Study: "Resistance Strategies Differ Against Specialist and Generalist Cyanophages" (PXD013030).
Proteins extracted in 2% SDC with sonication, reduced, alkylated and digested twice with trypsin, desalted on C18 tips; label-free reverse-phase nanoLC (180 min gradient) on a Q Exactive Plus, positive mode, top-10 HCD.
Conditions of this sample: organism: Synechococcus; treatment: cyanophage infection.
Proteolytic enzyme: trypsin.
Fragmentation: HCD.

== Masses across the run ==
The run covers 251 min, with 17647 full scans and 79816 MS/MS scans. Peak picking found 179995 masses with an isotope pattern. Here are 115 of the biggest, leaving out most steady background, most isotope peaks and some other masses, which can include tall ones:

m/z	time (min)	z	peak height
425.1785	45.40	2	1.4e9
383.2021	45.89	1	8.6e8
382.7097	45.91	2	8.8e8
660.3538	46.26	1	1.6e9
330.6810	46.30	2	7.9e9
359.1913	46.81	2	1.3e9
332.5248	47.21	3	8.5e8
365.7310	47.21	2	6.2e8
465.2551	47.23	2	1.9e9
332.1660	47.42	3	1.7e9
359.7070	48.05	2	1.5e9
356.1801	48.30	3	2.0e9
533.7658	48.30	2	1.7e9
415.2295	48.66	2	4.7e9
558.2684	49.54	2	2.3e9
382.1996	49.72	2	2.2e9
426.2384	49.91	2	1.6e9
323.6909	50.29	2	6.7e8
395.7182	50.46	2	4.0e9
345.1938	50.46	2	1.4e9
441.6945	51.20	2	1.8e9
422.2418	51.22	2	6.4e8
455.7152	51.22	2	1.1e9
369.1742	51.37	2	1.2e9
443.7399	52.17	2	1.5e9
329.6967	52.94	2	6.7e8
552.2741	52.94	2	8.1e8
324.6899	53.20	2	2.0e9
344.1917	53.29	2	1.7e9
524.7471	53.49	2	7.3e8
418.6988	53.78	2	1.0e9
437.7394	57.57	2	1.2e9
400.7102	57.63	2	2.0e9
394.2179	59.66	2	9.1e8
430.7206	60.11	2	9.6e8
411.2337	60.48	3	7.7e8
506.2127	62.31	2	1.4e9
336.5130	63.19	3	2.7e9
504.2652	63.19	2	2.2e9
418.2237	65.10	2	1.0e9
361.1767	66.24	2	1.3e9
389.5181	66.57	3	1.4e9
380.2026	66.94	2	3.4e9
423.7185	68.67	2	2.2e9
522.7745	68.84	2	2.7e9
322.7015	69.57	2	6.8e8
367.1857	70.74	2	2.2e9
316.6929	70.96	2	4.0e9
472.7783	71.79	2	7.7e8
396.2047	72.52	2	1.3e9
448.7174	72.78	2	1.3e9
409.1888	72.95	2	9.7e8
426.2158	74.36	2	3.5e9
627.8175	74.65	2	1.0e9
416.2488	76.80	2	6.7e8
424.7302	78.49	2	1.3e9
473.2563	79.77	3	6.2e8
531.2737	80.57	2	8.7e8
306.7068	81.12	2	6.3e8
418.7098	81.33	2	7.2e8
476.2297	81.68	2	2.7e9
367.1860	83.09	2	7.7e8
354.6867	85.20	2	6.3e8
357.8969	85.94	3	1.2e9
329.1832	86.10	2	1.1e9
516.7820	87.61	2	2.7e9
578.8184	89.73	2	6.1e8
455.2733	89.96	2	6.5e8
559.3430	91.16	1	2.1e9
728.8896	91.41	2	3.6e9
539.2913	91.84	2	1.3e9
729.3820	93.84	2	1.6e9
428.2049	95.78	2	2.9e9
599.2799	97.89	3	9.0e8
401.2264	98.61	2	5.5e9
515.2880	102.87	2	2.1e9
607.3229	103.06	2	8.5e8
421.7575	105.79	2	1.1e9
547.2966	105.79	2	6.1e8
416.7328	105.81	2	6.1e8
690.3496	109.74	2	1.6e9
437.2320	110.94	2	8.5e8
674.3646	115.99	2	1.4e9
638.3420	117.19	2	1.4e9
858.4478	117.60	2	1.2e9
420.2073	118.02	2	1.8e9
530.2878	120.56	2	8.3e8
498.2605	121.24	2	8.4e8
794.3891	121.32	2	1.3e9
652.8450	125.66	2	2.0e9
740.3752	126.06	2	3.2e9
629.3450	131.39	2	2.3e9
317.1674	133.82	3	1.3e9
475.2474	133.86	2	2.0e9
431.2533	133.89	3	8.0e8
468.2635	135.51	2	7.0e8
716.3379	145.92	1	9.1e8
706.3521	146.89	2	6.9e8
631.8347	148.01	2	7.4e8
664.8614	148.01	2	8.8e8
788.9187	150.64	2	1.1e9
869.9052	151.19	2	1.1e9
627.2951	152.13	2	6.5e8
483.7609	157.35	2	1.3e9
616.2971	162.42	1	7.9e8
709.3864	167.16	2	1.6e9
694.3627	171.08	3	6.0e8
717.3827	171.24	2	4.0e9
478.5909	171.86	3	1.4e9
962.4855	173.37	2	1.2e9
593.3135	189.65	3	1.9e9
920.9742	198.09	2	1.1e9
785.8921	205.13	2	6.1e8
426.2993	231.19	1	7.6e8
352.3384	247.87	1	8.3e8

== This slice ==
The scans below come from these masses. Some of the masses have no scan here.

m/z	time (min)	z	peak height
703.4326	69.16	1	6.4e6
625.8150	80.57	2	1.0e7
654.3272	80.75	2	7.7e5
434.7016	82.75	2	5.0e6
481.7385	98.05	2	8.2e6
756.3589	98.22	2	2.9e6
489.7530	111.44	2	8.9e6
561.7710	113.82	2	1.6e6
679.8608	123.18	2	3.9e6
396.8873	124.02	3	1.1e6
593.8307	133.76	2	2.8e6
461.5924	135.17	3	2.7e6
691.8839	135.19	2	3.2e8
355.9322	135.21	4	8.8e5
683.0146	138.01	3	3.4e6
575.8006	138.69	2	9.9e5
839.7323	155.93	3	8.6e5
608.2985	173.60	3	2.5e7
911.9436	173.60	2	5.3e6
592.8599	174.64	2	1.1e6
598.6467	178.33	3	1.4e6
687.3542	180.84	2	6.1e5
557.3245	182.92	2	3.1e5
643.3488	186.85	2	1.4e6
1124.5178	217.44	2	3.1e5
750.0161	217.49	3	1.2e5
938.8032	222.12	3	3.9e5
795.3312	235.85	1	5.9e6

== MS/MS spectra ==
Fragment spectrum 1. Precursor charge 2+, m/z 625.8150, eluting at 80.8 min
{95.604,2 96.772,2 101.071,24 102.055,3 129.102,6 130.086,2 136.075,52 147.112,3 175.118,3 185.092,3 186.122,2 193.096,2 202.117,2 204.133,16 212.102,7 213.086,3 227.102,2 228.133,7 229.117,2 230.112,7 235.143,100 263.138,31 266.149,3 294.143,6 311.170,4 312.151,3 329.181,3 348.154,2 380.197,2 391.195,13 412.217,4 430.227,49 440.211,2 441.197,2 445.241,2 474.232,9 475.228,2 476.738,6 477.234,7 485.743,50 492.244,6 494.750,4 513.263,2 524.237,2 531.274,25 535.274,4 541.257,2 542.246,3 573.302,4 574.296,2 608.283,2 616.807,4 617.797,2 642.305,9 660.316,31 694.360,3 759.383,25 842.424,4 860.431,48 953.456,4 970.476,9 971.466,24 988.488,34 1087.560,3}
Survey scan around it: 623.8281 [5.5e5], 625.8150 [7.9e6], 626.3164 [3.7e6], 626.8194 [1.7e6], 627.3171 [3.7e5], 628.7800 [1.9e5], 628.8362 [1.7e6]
Fragment annotation: 147.112 = y1, 204.133 = y2, 430.227 = y4, 531.274 = y5, 660.316 = y6, 759.383 = y7, 380.197 = y7^2, 860.431 = y8, 988.488 = y9, 494.750 = y9^2, 1087.560 = y10, 263.138 = b2, 391.195 = b3, 492.244 = b4, 129.102 = y1-18, 130.086 = y1-17, 186.122 = y2-18, 412.217 = y4-18, 513.263 = y5-18, 642.305 = y6-18, 842.424 = y8-18, 970.476 = y9-18, 971.466 = y9-17, 485.743 = y9-18^2, 535.274 = y10-18^2, 474.232 = b4-18, 573.302 = b5-18, 235.143 = a2, 616.807 = p-18^2, 202.117 = internal-QT-28, 212.102 = internal-QT-18, 227.102 = internal-PE, 228.133 = internal-VQ, 229.117 = internal-VE, 230.112 = internal-QT, 311.170 = internal-VQT-18, 329.181 = internal-VQT, 101.071 = Imm-Q, 102.055 = Imm-E, 136.075 = Imm-Y
Top candidate: YVQTVETPEGK
Confidence: 99%

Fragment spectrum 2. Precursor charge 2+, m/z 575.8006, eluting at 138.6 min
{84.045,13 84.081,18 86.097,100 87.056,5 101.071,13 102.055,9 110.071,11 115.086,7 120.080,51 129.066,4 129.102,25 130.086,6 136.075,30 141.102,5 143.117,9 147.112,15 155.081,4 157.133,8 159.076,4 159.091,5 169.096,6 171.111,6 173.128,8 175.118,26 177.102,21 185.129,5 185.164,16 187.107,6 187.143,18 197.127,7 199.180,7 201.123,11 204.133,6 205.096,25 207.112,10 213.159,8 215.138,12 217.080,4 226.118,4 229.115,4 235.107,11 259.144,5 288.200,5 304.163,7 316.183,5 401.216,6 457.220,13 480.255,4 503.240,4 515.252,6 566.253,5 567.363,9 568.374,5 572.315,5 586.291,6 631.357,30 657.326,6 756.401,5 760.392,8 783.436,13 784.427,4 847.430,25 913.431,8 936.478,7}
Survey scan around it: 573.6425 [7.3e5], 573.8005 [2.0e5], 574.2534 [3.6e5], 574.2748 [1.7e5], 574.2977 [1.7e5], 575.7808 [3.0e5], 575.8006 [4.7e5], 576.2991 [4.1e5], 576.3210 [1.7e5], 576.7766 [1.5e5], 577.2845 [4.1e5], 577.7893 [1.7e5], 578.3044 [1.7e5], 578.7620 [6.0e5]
Fragment annotation: 175.118 = y1, 631.357 = y5, 316.183 = y5^2, 760.392 = y6, 847.430 = y7, 205.096 = b2, 304.163 = b3, 567.363 = y5-64, 783.436 = y7-64, 177.102 = a2, 84.045 = Imm-E-18, 86.097 = Imm-L/I, 102.055 = Imm-E, 120.080 = Imm-F
Top candidate: GFVSEPLM(+15.99)VR
Confidence: 98%

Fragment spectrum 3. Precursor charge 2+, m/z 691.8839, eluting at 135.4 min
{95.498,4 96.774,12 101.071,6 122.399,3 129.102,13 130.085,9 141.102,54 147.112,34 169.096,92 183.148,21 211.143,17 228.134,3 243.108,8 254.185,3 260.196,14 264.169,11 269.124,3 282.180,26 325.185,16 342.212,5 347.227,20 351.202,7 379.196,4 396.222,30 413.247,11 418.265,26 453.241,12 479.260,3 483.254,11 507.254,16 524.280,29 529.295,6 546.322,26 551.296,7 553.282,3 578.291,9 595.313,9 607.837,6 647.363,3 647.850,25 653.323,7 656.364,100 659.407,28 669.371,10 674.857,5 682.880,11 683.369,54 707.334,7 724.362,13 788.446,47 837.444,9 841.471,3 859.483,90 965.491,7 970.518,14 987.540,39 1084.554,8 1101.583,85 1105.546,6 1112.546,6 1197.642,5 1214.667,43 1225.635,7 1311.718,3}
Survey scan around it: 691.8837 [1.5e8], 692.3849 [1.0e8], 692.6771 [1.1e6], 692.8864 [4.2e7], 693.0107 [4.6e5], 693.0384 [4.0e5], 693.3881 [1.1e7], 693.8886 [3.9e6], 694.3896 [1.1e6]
Fragment annotation: 147.112 = y1, 260.196 = y2, 347.227 = y3, 418.265 = y4, 546.322 = y5, 659.407 = y6, 788.446 = y7, 859.483 = y8, 987.540 = y9, 1101.583 = y10, 551.296 = y10^2, 1214.667 = y11, 607.837 = y11^2, 1311.718 = y12, 656.364 = y12^2, 169.096 = b2, 282.180 = b3, 396.222 = b4, 524.280 = b5, 595.313 = b6, 724.362 = b7, 837.444 = b8, 129.102 = y1-18, 130.085 = y1-17, 529.295 = y5-17, 841.471 = y8-18, 970.518 = y9-17, 1084.554 = y10-17, 1197.642 = y11-17, 647.363 = y12-18^2, 647.850 = y12-17^2, 264.169 = b3-18, 379.196 = b4-17, 507.254 = b5-17, 578.291 = b6-17, 707.334 = b7-17, 141.102 = a2, 254.185 = a3, 682.880 = p-18^2, 683.369 = p-17^2, 183.148 = internal-PL-28, 211.143 = internal-PL, 228.134 = internal-LN, 243.108 = internal-NQ, 325.185 = internal-PLN, 453.241 = internal-PLNQ, 653.323 = internal-PLNQAE, 101.071 = Imm-Q
Top candidate: APLNQAEIQASIK
Confidence: 99%

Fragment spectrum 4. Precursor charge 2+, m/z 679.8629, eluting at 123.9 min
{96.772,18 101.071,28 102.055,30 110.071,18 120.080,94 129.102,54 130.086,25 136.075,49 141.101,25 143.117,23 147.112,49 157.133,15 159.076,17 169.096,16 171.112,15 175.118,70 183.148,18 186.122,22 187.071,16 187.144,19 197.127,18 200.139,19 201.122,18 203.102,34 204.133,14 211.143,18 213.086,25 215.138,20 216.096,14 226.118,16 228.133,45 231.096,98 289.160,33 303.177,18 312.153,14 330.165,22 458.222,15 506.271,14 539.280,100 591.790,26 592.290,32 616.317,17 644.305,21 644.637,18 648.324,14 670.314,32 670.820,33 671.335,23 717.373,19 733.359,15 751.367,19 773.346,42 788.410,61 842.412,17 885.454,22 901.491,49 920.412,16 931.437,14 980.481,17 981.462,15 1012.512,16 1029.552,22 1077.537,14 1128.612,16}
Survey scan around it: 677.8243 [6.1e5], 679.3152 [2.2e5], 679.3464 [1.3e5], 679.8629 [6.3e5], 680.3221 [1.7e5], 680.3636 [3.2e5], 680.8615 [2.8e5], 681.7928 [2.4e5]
Fragment annotation: 147.112 = y1, 717.373 = y6, 788.410 = y7, 901.491 = y8, 1029.552 = y9, 1128.612 = y10, 231.096 = b2, 330.165 = b3, 458.222 = b4, 129.102 = y1-18, 130.086 = y1-17, 506.271 = y9-18^2, 213.086 = b2-18, 312.153 = b3-18, 203.102 = a2, 101.071 = Imm-Q, 102.055 = Imm-E
Top candidate: TEVQIAEQEAIK
Confidence: 99%

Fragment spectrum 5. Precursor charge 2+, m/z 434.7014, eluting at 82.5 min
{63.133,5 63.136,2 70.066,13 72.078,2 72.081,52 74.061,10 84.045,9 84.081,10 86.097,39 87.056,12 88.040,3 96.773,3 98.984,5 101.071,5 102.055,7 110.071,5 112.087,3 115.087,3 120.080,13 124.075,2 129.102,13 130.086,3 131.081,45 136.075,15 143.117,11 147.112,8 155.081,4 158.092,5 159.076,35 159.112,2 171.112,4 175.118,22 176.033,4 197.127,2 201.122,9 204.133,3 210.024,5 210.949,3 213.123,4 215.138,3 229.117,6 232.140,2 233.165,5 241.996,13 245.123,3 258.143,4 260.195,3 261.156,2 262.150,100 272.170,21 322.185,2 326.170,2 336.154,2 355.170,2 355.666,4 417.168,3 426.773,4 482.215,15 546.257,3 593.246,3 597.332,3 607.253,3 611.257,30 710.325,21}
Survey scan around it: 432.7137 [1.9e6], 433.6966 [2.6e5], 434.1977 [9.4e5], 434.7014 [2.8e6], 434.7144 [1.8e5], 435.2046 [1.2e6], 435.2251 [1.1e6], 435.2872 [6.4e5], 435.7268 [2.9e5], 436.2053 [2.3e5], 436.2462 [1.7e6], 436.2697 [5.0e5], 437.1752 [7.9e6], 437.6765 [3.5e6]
Fragment annotation: 175.118 = y1, 322.185 = y2, 482.215 = y3, 611.257 = y4, 710.325 = y5, 355.666 = y5^2, 159.076 = b2, 258.143 = b3, 158.092 = y1-17, 593.246 = y4-18, 131.081 = a2, 72.081 = Imm-V, 84.045 = Imm-E-18, 102.055 = Imm-E, 112.087 = Imm-R-17, 120.080 = Imm-F
Top candidate: SAVEC(+57.02)FR
Confidence: 99%

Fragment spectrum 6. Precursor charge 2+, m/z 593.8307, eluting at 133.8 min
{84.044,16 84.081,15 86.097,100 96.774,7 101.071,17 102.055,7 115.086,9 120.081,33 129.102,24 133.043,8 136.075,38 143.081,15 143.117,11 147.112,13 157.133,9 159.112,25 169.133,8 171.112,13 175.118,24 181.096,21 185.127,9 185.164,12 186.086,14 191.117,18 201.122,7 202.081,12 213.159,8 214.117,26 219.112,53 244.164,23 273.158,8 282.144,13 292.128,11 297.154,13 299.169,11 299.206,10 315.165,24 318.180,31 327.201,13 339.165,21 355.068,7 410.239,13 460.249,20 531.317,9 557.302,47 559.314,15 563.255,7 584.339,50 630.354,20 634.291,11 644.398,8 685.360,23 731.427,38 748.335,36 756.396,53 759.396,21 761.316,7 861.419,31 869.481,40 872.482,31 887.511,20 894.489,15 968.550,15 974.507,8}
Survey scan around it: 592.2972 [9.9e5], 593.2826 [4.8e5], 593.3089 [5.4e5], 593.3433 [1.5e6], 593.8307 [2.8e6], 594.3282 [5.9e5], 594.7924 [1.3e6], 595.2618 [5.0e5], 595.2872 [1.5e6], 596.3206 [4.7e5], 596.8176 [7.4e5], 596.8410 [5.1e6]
Fragment annotation: 175.118 = y1, 460.249 = y4, 557.302 = y5, 685.360 = y6, 756.396 = y7, 869.481 = y8, 968.550 = y9, 219.112 = b2, 318.180 = b3, 630.354 = b6, 191.117 = a2, 297.154 = internal-AQP, 410.239 = internal-LAQP, 84.044 = Imm-E-18, 86.097 = Imm-L/I, 101.071 = Imm-Q, 102.055 = Imm-E, 120.081 = Imm-F
Top candidate: FAVLAQPVGER
Confidence: 99%
Probably co-isolated: NSILEAVPTSR (2+), giving 202.081 = b2, 315.165 = b3, 559.314 = y5, 759.396 = y7, 872.482 = y8

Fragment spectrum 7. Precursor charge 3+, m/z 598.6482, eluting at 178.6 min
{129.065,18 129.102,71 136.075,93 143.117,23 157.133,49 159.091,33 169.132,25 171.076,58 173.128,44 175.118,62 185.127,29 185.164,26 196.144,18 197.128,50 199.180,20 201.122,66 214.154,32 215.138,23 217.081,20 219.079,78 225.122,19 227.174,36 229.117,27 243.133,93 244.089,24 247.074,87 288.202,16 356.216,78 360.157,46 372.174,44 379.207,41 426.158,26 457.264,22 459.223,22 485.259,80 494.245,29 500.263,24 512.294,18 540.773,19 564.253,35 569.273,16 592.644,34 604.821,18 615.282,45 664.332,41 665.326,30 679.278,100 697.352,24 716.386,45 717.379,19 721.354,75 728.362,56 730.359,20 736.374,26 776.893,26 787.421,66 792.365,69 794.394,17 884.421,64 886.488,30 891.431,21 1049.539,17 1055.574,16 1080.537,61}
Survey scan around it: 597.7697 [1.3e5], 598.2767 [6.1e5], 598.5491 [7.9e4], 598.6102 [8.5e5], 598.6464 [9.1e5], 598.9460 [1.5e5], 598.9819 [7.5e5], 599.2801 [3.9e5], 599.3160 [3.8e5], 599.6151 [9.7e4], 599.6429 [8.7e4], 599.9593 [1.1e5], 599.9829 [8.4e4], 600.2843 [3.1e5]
Fragment annotation: 175.118 = y1, 379.207 = y3, 664.332 = y6, 721.354 = y7, 884.421 = y8, 1080.537 = y10, 540.773 = y10^2, 604.821 = y11^2, 776.893 = y14^2, 225.122 = b2-17, 569.273 = b5-17, 1055.574 = b9-18, 728.362 = b14-17^2, 214.154 = a2, 592.644 = p-18^3, 136.075 = Imm-Y, 159.091 = Imm-W
Top candidate: QLTGWKPVYGGLDGFR
Confidence: 99%

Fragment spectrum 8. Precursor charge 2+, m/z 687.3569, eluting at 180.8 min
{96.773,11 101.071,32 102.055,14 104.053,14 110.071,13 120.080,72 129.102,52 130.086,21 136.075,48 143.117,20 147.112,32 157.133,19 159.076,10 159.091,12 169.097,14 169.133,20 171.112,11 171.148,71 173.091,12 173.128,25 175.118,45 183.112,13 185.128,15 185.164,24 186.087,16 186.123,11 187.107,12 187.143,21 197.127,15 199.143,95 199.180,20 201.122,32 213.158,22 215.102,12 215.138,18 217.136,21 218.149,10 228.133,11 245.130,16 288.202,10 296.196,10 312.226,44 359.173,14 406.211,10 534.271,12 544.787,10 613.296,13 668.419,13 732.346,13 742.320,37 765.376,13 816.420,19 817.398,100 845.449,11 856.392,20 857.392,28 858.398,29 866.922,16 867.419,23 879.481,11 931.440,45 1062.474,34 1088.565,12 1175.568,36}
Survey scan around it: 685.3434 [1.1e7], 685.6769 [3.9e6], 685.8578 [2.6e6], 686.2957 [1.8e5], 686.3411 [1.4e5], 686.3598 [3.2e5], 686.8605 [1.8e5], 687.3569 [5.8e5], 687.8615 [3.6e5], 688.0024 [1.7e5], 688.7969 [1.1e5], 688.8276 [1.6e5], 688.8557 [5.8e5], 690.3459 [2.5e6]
Fragment annotation: 147.112 = y1, 406.211 = y3, 534.271 = y4, 817.398 = y6, 931.440 = y7, 1062.474 = y8, 1175.568 = y9, 199.143 = b2, 312.226 = b3, 129.102 = y1-18, 130.086 = y1-17, 171.148 = a2, 359.173 = internal-LMN, 101.071 = Imm-Q, 104.053 = Imm-M, 159.091 = Imm-W
Top candidate: VVLMNPWQQMK
Confidence: 99%

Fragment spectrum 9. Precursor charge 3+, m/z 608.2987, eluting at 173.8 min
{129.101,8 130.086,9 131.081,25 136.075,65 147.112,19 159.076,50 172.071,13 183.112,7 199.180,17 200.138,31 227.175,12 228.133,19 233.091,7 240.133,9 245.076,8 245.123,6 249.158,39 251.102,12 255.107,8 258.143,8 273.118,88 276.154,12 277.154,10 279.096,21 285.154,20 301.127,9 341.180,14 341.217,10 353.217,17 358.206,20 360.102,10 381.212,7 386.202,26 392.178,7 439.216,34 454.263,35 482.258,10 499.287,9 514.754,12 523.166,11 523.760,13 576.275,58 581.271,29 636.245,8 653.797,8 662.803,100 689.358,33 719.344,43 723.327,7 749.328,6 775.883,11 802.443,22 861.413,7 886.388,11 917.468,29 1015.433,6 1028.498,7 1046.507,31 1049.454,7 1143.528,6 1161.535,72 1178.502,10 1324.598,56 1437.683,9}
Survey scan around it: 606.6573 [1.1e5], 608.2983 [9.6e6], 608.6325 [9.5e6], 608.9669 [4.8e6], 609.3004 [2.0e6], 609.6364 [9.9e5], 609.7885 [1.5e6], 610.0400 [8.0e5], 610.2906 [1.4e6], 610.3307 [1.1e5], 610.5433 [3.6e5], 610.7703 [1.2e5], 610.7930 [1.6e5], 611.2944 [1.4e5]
Fragment annotation: 147.112 = y1, 276.154 = y2, 439.216 = y3, 576.275 = y4, 689.358 = y5, 802.443 = y6, 917.468 = y7, 1046.507 = y8, 523.760 = y8^2, 1161.535 = y9, 581.271 = y9^2, 1324.598 = y10, 662.803 = y10^2, 1437.683 = y11, 719.344 = y11^2, 775.883 = y12^2, 861.413 = y14^2, 159.076 = b2, 273.118 = b3, 386.202 = b4, 499.287 = b5, 129.101 = y1-18, 130.086 = y1-17, 258.143 = y2-18, 1028.498 = y8-18, 514.754 = y8-18^2, 1143.528 = y9-18, 653.797 = y10-18^2, 255.107 = b3-18, 482.258 = b5-17, 131.081 = a2, 245.123 = a3, 358.206 = a4, 172.071 = internal-GN, 199.180 = internal-LL-28, 200.138 = internal-NL-28, 227.175 = internal-LL, 228.133 = internal-NL, 245.076 = internal-DE, 249.158 = internal-LY-28, 251.102 = internal-YD-28, 277.154 = internal-LY, 279.096 = internal-YD, 285.154 = internal-GNL, 301.127 = internal-HY, 341.217 = internal-NLL, 360.102 = internal-DED, 392.178 = internal-LYD, 523.166 = internal-YDED, 136.075 = Imm-Y
Top candidate: TGNLLYDEDLLHYEK
Confidence: 99%

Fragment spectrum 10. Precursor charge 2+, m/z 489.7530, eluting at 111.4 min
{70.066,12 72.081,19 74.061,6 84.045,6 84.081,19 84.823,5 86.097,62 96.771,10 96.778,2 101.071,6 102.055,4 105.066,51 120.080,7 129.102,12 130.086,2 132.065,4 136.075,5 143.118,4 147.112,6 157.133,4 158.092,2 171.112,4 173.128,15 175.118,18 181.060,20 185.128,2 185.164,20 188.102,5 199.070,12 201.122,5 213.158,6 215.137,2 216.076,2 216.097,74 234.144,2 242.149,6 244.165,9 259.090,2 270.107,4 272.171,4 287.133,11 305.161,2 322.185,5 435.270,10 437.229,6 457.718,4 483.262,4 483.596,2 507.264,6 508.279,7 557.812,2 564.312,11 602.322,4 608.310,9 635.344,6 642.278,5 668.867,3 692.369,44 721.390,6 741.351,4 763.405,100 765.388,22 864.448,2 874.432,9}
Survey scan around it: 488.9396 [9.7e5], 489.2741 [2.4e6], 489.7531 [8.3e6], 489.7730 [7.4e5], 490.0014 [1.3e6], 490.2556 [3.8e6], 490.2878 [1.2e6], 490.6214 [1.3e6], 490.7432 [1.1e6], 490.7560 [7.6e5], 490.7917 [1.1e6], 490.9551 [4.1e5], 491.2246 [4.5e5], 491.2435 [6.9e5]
Fragment annotation: 175.118 = y1, 322.185 = y2, 435.270 = y3, 564.312 = y4, 635.344 = y5, 692.369 = y6, 763.405 = y7, 216.097 = b2, 287.133 = b3, 158.092 = y1-17, 305.161 = y2-17, 874.432 = y8-17, 437.229 = y8-18^2, 199.070 = b2-17, 270.107 = b3-17, 188.102 = a2, 84.045 = Imm-E-18, 86.097 = Imm-L/I, 101.071 = Imm-Q, 102.055 = Imm-E, 120.080 = Imm-F
Top candidate: SQAGAELFR
Confidence: 99%

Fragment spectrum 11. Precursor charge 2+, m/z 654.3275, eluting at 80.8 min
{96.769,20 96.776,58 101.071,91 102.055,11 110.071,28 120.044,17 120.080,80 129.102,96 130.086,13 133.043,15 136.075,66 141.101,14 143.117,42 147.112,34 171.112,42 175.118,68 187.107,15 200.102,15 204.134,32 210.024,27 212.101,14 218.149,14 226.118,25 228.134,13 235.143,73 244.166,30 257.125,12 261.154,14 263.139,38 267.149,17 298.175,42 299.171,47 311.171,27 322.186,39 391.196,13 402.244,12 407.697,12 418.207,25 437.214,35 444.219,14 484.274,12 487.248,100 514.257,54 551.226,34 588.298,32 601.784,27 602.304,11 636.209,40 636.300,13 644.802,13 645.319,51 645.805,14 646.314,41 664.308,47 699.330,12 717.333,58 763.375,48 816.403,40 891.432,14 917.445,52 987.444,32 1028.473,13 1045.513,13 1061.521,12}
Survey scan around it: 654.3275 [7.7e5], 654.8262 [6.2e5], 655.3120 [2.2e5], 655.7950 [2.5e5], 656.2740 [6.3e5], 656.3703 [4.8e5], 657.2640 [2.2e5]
Relative to scan 1, the neutral mass is about 57.02 Da heavier. Recurring here: that scan's b2, b3, y1 and y2. Moved by the same mass: that scan's y4 to 487.248, y5 to 588.298, y6 to 717.333, y7 to 816.403, y8 to 917.445.
Fragment annotation: 147.112 = y1, 204.134 = y2, 487.248 = y4, 588.298 = y5, 717.333 = y6, 816.403 = y7, 917.445 = y8, 1045.513 = y9, 263.139 = b2, 391.196 = b3, 129.102 = y1-18, 130.086 = y1-17, 187.107 = y2-17, 699.330 = y6-18, 1028.473 = y9-17, 514.257 = y9-18^2, 235.143 = a2, 645.319 = p-18^2, 645.805 = p-17^2, 101.071 = Imm-Q, 102.055 = Imm-E, 136.075 = Imm-Y
Top candidate: YVQTVETPE(+57.02)GK
Confidence: 70%

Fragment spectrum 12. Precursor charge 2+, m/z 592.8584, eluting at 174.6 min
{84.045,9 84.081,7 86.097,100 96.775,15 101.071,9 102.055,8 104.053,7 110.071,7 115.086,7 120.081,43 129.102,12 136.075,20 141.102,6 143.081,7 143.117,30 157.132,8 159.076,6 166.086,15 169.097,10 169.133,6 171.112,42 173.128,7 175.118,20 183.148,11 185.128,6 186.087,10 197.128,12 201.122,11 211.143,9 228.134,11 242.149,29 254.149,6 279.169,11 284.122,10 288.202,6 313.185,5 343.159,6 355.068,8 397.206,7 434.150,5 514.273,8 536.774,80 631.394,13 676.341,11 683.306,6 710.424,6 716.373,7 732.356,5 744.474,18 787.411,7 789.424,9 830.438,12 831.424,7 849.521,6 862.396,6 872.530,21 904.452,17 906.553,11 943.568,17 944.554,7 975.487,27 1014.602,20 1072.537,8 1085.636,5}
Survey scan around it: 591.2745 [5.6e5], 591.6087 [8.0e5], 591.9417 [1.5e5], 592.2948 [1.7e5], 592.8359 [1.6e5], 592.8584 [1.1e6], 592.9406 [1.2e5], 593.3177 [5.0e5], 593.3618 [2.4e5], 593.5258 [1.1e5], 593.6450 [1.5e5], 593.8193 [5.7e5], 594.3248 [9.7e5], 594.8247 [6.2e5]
Fragment annotation: 166.086 = y1, 279.169 = y2, 631.394 = y5, 744.474 = y6, 872.530 = y7, 943.568 = y8, 1014.602 = y9, 1085.636 = y10, 171.112 = b2, 242.149 = b3, 313.185 = b4, 710.424 = b7, 906.553 = b9, 143.117 = a2, 115.086 = internal-AA-28, 143.081 = internal-AA, 169.133 = internal-PV-28, 197.128 = internal-PV, 84.045 = Imm-Q-17, 86.097 = Imm-L/I, 101.071 = Imm-Q, 120.081 = Imm-F
Top candidate: VAAAQIRPVLF
Confidence: 99%

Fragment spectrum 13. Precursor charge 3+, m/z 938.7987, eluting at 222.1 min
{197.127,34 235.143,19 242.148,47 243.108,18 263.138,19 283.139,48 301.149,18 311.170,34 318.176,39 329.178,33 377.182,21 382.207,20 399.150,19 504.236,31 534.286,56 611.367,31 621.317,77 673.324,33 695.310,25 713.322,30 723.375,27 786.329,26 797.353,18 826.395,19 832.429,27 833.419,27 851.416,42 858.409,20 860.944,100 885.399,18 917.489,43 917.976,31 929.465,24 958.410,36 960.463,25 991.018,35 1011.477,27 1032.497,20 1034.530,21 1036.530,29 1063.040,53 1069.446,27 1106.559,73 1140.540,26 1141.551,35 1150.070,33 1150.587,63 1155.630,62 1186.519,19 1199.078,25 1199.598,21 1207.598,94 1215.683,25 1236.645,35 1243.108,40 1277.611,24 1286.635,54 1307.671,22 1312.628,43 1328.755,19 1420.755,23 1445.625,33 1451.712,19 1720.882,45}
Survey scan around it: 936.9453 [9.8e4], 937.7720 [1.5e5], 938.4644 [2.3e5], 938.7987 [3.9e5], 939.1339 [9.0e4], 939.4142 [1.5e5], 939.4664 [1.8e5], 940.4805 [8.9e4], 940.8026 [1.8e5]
Fragment annotation: none made
Top candidate: unassigned

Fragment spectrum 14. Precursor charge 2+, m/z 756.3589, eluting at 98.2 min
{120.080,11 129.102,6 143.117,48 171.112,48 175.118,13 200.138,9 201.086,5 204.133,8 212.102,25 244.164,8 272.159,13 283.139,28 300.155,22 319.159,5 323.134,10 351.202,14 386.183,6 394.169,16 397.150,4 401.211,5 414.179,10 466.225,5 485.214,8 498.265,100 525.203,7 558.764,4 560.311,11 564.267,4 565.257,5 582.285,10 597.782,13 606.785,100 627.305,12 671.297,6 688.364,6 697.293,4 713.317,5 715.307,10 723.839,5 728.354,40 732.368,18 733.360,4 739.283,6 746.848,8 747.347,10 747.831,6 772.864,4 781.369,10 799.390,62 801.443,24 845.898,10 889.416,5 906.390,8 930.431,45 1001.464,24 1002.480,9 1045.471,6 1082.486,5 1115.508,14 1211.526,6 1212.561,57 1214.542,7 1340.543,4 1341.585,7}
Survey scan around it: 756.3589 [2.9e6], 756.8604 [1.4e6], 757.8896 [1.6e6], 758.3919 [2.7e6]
Fragment annotation: 175.118 = y1, 401.211 = y3, 498.265 = y4, 627.305 = y5, 728.354 = y6, 799.390 = y7, 930.431 = y8, 1001.464 = y9, 1115.508 = y10, 1212.561 = y11, 606.785 = y11^2, 171.112 = b2, 300.155 = b3, 582.285 = b6, 597.782 = y11-18^2, 565.257 = b6-17, 143.117 = a2, 272.159 = a3, 747.347 = p-18^2, 201.086 = internal-AE, 212.102 = internal-PN, 283.139 = internal-PNA, 414.179 = internal-PNAM, 485.214 = internal-PNAMA
Top candidate: VAEPNAMATEPPER
Confidence: 99%

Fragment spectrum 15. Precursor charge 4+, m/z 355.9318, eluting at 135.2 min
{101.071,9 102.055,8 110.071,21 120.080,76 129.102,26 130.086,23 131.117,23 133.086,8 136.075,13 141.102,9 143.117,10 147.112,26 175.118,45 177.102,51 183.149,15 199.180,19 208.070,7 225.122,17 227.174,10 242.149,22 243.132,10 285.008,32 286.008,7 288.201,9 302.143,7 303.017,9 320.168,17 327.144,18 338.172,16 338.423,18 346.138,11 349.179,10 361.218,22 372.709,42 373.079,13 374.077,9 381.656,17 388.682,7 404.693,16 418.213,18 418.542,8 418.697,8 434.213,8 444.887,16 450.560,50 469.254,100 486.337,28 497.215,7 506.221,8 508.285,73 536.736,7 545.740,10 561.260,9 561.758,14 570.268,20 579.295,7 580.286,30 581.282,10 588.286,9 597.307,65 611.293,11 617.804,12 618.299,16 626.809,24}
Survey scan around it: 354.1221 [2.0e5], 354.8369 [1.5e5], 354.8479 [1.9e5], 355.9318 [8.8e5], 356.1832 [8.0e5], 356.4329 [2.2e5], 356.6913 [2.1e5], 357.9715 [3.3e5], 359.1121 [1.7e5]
Fragment annotation: none made
Top candidate: unassigned

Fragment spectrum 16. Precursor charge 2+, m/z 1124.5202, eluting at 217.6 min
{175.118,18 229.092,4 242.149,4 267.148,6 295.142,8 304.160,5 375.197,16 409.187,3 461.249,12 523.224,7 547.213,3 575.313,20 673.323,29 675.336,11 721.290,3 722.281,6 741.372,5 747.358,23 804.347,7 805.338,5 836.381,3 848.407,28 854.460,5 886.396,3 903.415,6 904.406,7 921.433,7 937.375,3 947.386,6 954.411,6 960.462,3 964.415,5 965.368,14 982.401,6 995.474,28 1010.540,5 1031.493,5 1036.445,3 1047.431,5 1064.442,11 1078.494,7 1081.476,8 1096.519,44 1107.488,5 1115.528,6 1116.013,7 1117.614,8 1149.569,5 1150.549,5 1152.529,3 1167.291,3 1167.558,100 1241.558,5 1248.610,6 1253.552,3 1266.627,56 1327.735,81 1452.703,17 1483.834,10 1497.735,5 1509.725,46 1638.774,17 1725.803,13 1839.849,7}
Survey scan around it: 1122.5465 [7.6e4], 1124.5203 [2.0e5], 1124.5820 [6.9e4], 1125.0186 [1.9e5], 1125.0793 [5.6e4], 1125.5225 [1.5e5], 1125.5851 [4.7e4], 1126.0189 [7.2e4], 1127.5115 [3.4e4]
Fragment annotation: 175.118 = y1, 304.160 = y2, 375.197 = y3, 575.313 = y5, 747.358 = y7, 848.407 = y8, 995.474 = y9, 1096.519 = y10, 1167.558 = y11, 1266.627 = y12, 1452.703 = y13, 1509.725 = y14, 1638.774 = y15, 1725.803 = y16, 1839.849 = y17, 295.142 = b2, 409.187 = b3, 523.224 = b4, 982.401 = b8, 1081.476 = b9, 1253.552 = b11, 1248.610 = y12-18, 721.290 = b6-18, 722.281 = b6-17, 965.368 = b8-17, 1064.442 = b9-17, 267.148 = a2, 954.411 = a8, 229.092 = internal-NN
Top candidate: FFNNSEGWVATFTGDSIAER
Confidence: 99%

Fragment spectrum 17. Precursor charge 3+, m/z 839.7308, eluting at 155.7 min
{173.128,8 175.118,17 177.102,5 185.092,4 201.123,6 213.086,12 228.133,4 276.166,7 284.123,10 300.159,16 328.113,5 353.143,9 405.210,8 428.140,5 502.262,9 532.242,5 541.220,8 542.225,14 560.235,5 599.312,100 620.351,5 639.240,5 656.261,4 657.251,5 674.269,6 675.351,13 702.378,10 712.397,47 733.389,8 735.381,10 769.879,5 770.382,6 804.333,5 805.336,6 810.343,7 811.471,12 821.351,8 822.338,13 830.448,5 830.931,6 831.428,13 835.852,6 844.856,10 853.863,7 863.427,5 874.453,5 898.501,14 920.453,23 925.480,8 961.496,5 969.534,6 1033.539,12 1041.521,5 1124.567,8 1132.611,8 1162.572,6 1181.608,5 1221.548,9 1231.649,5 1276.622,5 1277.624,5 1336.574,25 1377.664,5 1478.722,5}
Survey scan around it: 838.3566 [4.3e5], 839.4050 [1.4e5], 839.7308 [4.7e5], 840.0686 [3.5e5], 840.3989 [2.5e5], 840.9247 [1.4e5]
Fragment annotation: 175.118 = y1, 276.166 = y2, 405.210 = y3, 502.262 = y4, 599.312 = y5, 300.159 = y5^2, 712.397 = y6, 811.471 = y7, 898.501 = y8, 969.534 = y9, 1181.608 = y11, 805.336 = b8, 1221.548 = b12, 1336.574 = b13, 810.343 = b16^2, 853.863 = b17^2, 844.856 = b17-18^2, 177.102 = a2, 185.092 = internal-DP-28, 213.086 = internal-DP, 284.123 = internal-PDA, 328.113 = internal-DPD
Top candidate: GFSSSTTHPTAFDPDASVLPPETR
Confidence: 99%

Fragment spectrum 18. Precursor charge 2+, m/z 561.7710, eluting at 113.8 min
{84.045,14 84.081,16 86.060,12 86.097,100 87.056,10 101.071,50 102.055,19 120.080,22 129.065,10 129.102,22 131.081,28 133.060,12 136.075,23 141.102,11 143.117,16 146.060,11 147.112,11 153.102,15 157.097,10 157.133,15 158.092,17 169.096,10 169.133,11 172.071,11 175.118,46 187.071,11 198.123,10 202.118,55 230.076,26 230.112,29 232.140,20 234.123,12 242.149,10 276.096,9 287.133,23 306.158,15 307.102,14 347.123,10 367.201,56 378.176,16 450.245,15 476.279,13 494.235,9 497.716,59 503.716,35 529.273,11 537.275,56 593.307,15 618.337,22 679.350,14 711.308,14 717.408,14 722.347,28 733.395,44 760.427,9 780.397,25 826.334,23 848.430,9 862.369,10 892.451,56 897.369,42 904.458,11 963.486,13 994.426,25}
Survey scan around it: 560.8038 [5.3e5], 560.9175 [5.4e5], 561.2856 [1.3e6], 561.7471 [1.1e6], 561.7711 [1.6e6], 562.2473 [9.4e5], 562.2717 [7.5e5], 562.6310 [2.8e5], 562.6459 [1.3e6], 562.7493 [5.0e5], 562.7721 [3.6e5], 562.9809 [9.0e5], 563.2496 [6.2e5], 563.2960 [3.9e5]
Fragment annotation: 175.118 = y1, 232.140 = y2, 618.337 = y5, 717.408 = y6, 129.065 = b2, 158.092 = y1-17, 101.071 = a2, 230.112 = a3, 529.273 = p-64^2, 84.045 = Imm-E-18, 86.097 = Imm-L/I, 102.055 = Imm-E
Top candidate: AGEM(+15.99)VC(+57.02)LIGR selected as M+1
Confidence: 50%

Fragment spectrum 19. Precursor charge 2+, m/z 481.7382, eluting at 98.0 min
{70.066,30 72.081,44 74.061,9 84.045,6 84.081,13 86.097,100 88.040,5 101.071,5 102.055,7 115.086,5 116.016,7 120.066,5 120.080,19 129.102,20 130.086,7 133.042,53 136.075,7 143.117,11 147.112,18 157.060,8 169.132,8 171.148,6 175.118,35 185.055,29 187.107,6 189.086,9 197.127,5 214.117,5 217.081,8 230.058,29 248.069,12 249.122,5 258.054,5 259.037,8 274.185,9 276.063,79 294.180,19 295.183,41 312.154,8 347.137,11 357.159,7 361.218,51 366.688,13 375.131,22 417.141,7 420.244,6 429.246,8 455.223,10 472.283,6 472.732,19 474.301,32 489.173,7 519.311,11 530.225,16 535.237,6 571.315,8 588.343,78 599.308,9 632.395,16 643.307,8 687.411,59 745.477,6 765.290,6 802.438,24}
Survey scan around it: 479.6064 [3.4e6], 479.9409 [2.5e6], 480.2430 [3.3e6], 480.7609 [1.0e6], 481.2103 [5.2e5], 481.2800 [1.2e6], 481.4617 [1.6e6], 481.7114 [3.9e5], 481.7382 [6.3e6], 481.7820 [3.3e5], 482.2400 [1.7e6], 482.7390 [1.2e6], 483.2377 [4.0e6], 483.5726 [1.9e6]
Fragment annotation: 175.118 = y1, 274.185 = y2, 361.218 = y3, 474.301 = y4, 588.343 = y5, 687.411 = y6, 802.438 = y7, 276.063 = b2, 375.131 = b3, 489.173 = b4, 571.315 = y5-17, 258.054 = b2-18, 133.042 = a1, 248.069 = a2, 347.137 = a3, 472.732 = p-18^2, 187.107 = internal-SV, 214.117 = internal-VN, 72.081 = Imm-V, 86.097 = Imm-L/I, 88.040 = Imm-D
Top candidate: C(+57.02)DVNISVR
Confidence: 99%

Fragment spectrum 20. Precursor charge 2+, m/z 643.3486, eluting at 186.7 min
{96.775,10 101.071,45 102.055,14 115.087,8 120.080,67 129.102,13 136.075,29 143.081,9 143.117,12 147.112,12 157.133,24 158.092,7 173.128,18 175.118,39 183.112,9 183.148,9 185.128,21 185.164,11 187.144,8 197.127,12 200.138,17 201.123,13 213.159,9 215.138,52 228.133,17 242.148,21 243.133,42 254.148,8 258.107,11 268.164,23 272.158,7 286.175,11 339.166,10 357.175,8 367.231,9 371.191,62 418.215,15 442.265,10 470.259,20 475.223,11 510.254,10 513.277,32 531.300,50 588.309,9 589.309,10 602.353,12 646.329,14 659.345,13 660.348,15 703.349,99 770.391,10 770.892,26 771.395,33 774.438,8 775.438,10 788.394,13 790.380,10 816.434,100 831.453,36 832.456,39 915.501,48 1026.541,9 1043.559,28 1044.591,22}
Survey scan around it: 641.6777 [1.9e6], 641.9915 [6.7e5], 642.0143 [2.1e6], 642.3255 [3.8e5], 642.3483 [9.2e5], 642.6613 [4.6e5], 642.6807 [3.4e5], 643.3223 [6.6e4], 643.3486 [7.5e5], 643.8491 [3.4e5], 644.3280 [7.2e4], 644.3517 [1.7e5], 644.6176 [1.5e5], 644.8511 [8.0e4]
Fragment annotation: 175.118 = y1, 418.215 = y3, 531.300 = y4, 646.329 = y5, 703.349 = y6, 816.434 = y7, 915.501 = y8, 1043.559 = y9, 243.133 = b2, 371.191 = b3, 470.259 = b4, 158.092 = y1-17, 1026.541 = y9-17, 513.277 = y9-18^2, 215.138 = a2, 442.265 = a4, 185.164 = internal-VL-28, 200.138 = internal-QV-28, 213.159 = internal-VL, 228.133 = internal-QV, 258.107 = internal-EQ, 339.166 = internal-EQV-18, 357.175 = internal-EQV, 101.071 = Imm-Q, 102.055 = Imm-E
Top candidate: LEQVLGDLGWR
Confidence: 99%

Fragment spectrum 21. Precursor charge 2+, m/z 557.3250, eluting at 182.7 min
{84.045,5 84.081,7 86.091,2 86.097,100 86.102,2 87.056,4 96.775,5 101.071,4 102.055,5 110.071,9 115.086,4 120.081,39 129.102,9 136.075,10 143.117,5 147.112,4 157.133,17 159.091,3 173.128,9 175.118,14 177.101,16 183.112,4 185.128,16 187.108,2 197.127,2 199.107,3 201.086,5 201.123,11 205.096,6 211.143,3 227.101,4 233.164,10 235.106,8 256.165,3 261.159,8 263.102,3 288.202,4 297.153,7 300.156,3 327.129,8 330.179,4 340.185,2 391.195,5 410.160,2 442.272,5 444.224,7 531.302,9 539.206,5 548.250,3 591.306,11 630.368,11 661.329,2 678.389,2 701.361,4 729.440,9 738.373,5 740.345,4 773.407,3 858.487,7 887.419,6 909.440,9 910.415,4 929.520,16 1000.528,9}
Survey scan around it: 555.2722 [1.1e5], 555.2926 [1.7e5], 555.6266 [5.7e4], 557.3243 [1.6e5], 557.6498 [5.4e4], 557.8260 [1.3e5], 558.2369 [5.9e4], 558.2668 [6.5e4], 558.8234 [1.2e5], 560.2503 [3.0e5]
Fragment annotation: 175.118 = y1, 288.202 = y2, 531.302 = y4, 630.368 = y5, 729.440 = y6, 858.487 = y7, 929.520 = y8, 185.128 = b2, 256.165 = b3, 157.133 = a2, 300.156 = internal-AEV, 84.045 = Imm-E-18, 86.097 = Imm-L/I, 102.055 = Imm-E, 159.091 = Imm-W
Top candidate: IAAEVVGWLR
Confidence: 99%

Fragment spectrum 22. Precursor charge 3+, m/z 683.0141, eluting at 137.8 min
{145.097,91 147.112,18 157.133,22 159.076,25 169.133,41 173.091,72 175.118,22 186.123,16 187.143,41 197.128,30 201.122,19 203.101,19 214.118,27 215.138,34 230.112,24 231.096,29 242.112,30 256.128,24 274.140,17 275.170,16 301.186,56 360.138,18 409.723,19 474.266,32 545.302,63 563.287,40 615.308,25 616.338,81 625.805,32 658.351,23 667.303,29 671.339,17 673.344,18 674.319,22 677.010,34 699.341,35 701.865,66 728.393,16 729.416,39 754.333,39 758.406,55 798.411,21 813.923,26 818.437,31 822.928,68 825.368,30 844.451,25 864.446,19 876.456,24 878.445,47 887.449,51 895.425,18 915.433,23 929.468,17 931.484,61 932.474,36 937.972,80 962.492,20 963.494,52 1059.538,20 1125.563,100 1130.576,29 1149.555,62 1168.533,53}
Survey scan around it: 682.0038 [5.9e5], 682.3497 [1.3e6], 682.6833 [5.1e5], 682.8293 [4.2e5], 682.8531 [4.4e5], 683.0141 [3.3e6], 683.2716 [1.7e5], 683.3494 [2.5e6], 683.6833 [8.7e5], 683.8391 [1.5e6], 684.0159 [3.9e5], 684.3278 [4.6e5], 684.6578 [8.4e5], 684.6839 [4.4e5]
Fragment annotation: 147.112 = y1, 275.170 = y2, 474.266 = y4, 545.302 = y5, 616.338 = y6, 729.416 = y7, 844.451 = y8, 931.484 = y9, 1059.538 = y10, 1130.576 = y11, 658.351 = y12^2, 701.865 = y13^2, 758.406 = y14^2, 822.928 = y15^2, 887.449 = y16^2, 937.972 = y17^2, 173.091 = b2, 274.140 = b3, 813.923 = y15-18^2, 878.445 = y16-18^2, 929.468 = y17-17^2, 256.128 = b3-18, 145.097 = a2, 677.010 = p-18^3, 201.122 = internal-LS, 203.101 = internal-TE-28, 214.118 = internal-AAA, 231.096 = internal-TE, 360.138 = internal-TEE
Top candidate: TATEELSK(+57.02)AQSDLAAAQQK
Confidence: 90%

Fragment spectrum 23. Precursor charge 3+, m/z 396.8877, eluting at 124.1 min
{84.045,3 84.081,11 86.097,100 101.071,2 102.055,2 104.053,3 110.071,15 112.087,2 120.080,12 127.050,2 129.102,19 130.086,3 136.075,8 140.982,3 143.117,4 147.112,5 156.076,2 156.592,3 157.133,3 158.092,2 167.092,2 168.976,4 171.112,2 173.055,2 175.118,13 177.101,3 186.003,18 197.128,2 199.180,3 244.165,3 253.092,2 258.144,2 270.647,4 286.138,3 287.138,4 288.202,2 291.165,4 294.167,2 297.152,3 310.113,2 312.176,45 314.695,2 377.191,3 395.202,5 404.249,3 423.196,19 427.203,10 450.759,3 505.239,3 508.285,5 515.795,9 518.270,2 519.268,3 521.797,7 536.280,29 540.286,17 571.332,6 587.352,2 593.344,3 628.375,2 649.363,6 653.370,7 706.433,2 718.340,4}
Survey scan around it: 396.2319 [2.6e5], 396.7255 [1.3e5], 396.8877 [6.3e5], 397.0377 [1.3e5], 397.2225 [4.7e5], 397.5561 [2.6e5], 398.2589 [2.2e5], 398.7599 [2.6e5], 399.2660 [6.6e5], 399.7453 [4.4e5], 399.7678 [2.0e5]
Fragment annotation: 175.118 = y1, 312.176 = y2, 156.592 = y2^2, 427.203 = y3, 540.286 = y4, 270.647 = y4^2, 653.370 = y5, 253.092 = b2, 127.050 = b2^2, 310.113 = b3, 423.196 = b4, 536.280 = b5, 649.363 = b6, 158.092 = y1-17, 294.167 = y2-18, 518.270 = b5-18, 395.202 = a4, 508.285 = a5, 143.117 = internal-GI-28, 171.112 = internal-GI, 173.055 = internal-N(+0.98)G, 286.138 = internal-N(+0.98)GI, 86.097 = Imm-L/I, 110.071 = Imm-H, 112.087 = Imm-R-17
Top candidate: HN(+0.98)GILILDHR
Confidence: 98%

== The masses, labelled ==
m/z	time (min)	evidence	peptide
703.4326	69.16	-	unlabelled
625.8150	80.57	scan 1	YVQTVETPEGK
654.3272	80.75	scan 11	YVQTVETPE(+57.02)GK (uncertain)
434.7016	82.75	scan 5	SAVEC(+57.02)FR
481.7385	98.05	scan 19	C(+57.02)DVNISVR
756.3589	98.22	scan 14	VAEPNAMATEPPER
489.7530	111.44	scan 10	SQAGAELFR
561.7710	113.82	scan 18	AGEM(+15.99)VC(+57.02)LIGR selected as M+1 (only a guess)
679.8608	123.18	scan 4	TEVQIAEQEAIK
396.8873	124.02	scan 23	HN(+0.98)GILILDHR
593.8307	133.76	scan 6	FAVLAQPVGER
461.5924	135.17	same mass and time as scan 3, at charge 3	APLNQAEIQASIK
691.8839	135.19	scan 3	APLNQAEIQASIK
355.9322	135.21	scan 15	unlabelled
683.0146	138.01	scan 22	TATEELSK(+57.02)AQSDLAAAQQK
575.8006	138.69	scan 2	GFVSEPLM(+15.99)VR
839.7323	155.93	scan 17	GFSSSTTHPTAFDPDASVLPPETR
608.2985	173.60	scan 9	TGNLLYDEDLLHYEK
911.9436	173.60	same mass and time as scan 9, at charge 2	TGNLLYDEDLLHYEK
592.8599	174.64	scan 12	VAAAQIRPVLF
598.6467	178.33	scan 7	QLTGWKPVYGGLDGFR
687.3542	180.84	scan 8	VVLMNPWQQMK
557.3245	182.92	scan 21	IAAEVVGWLR
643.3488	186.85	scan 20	LEQVLGDLGWR
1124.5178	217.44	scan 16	FFNNSEGWVATFTGDSIAER
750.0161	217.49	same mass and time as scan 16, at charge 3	FFNNSEGWVATFTGDSIAER
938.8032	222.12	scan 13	unlabelled
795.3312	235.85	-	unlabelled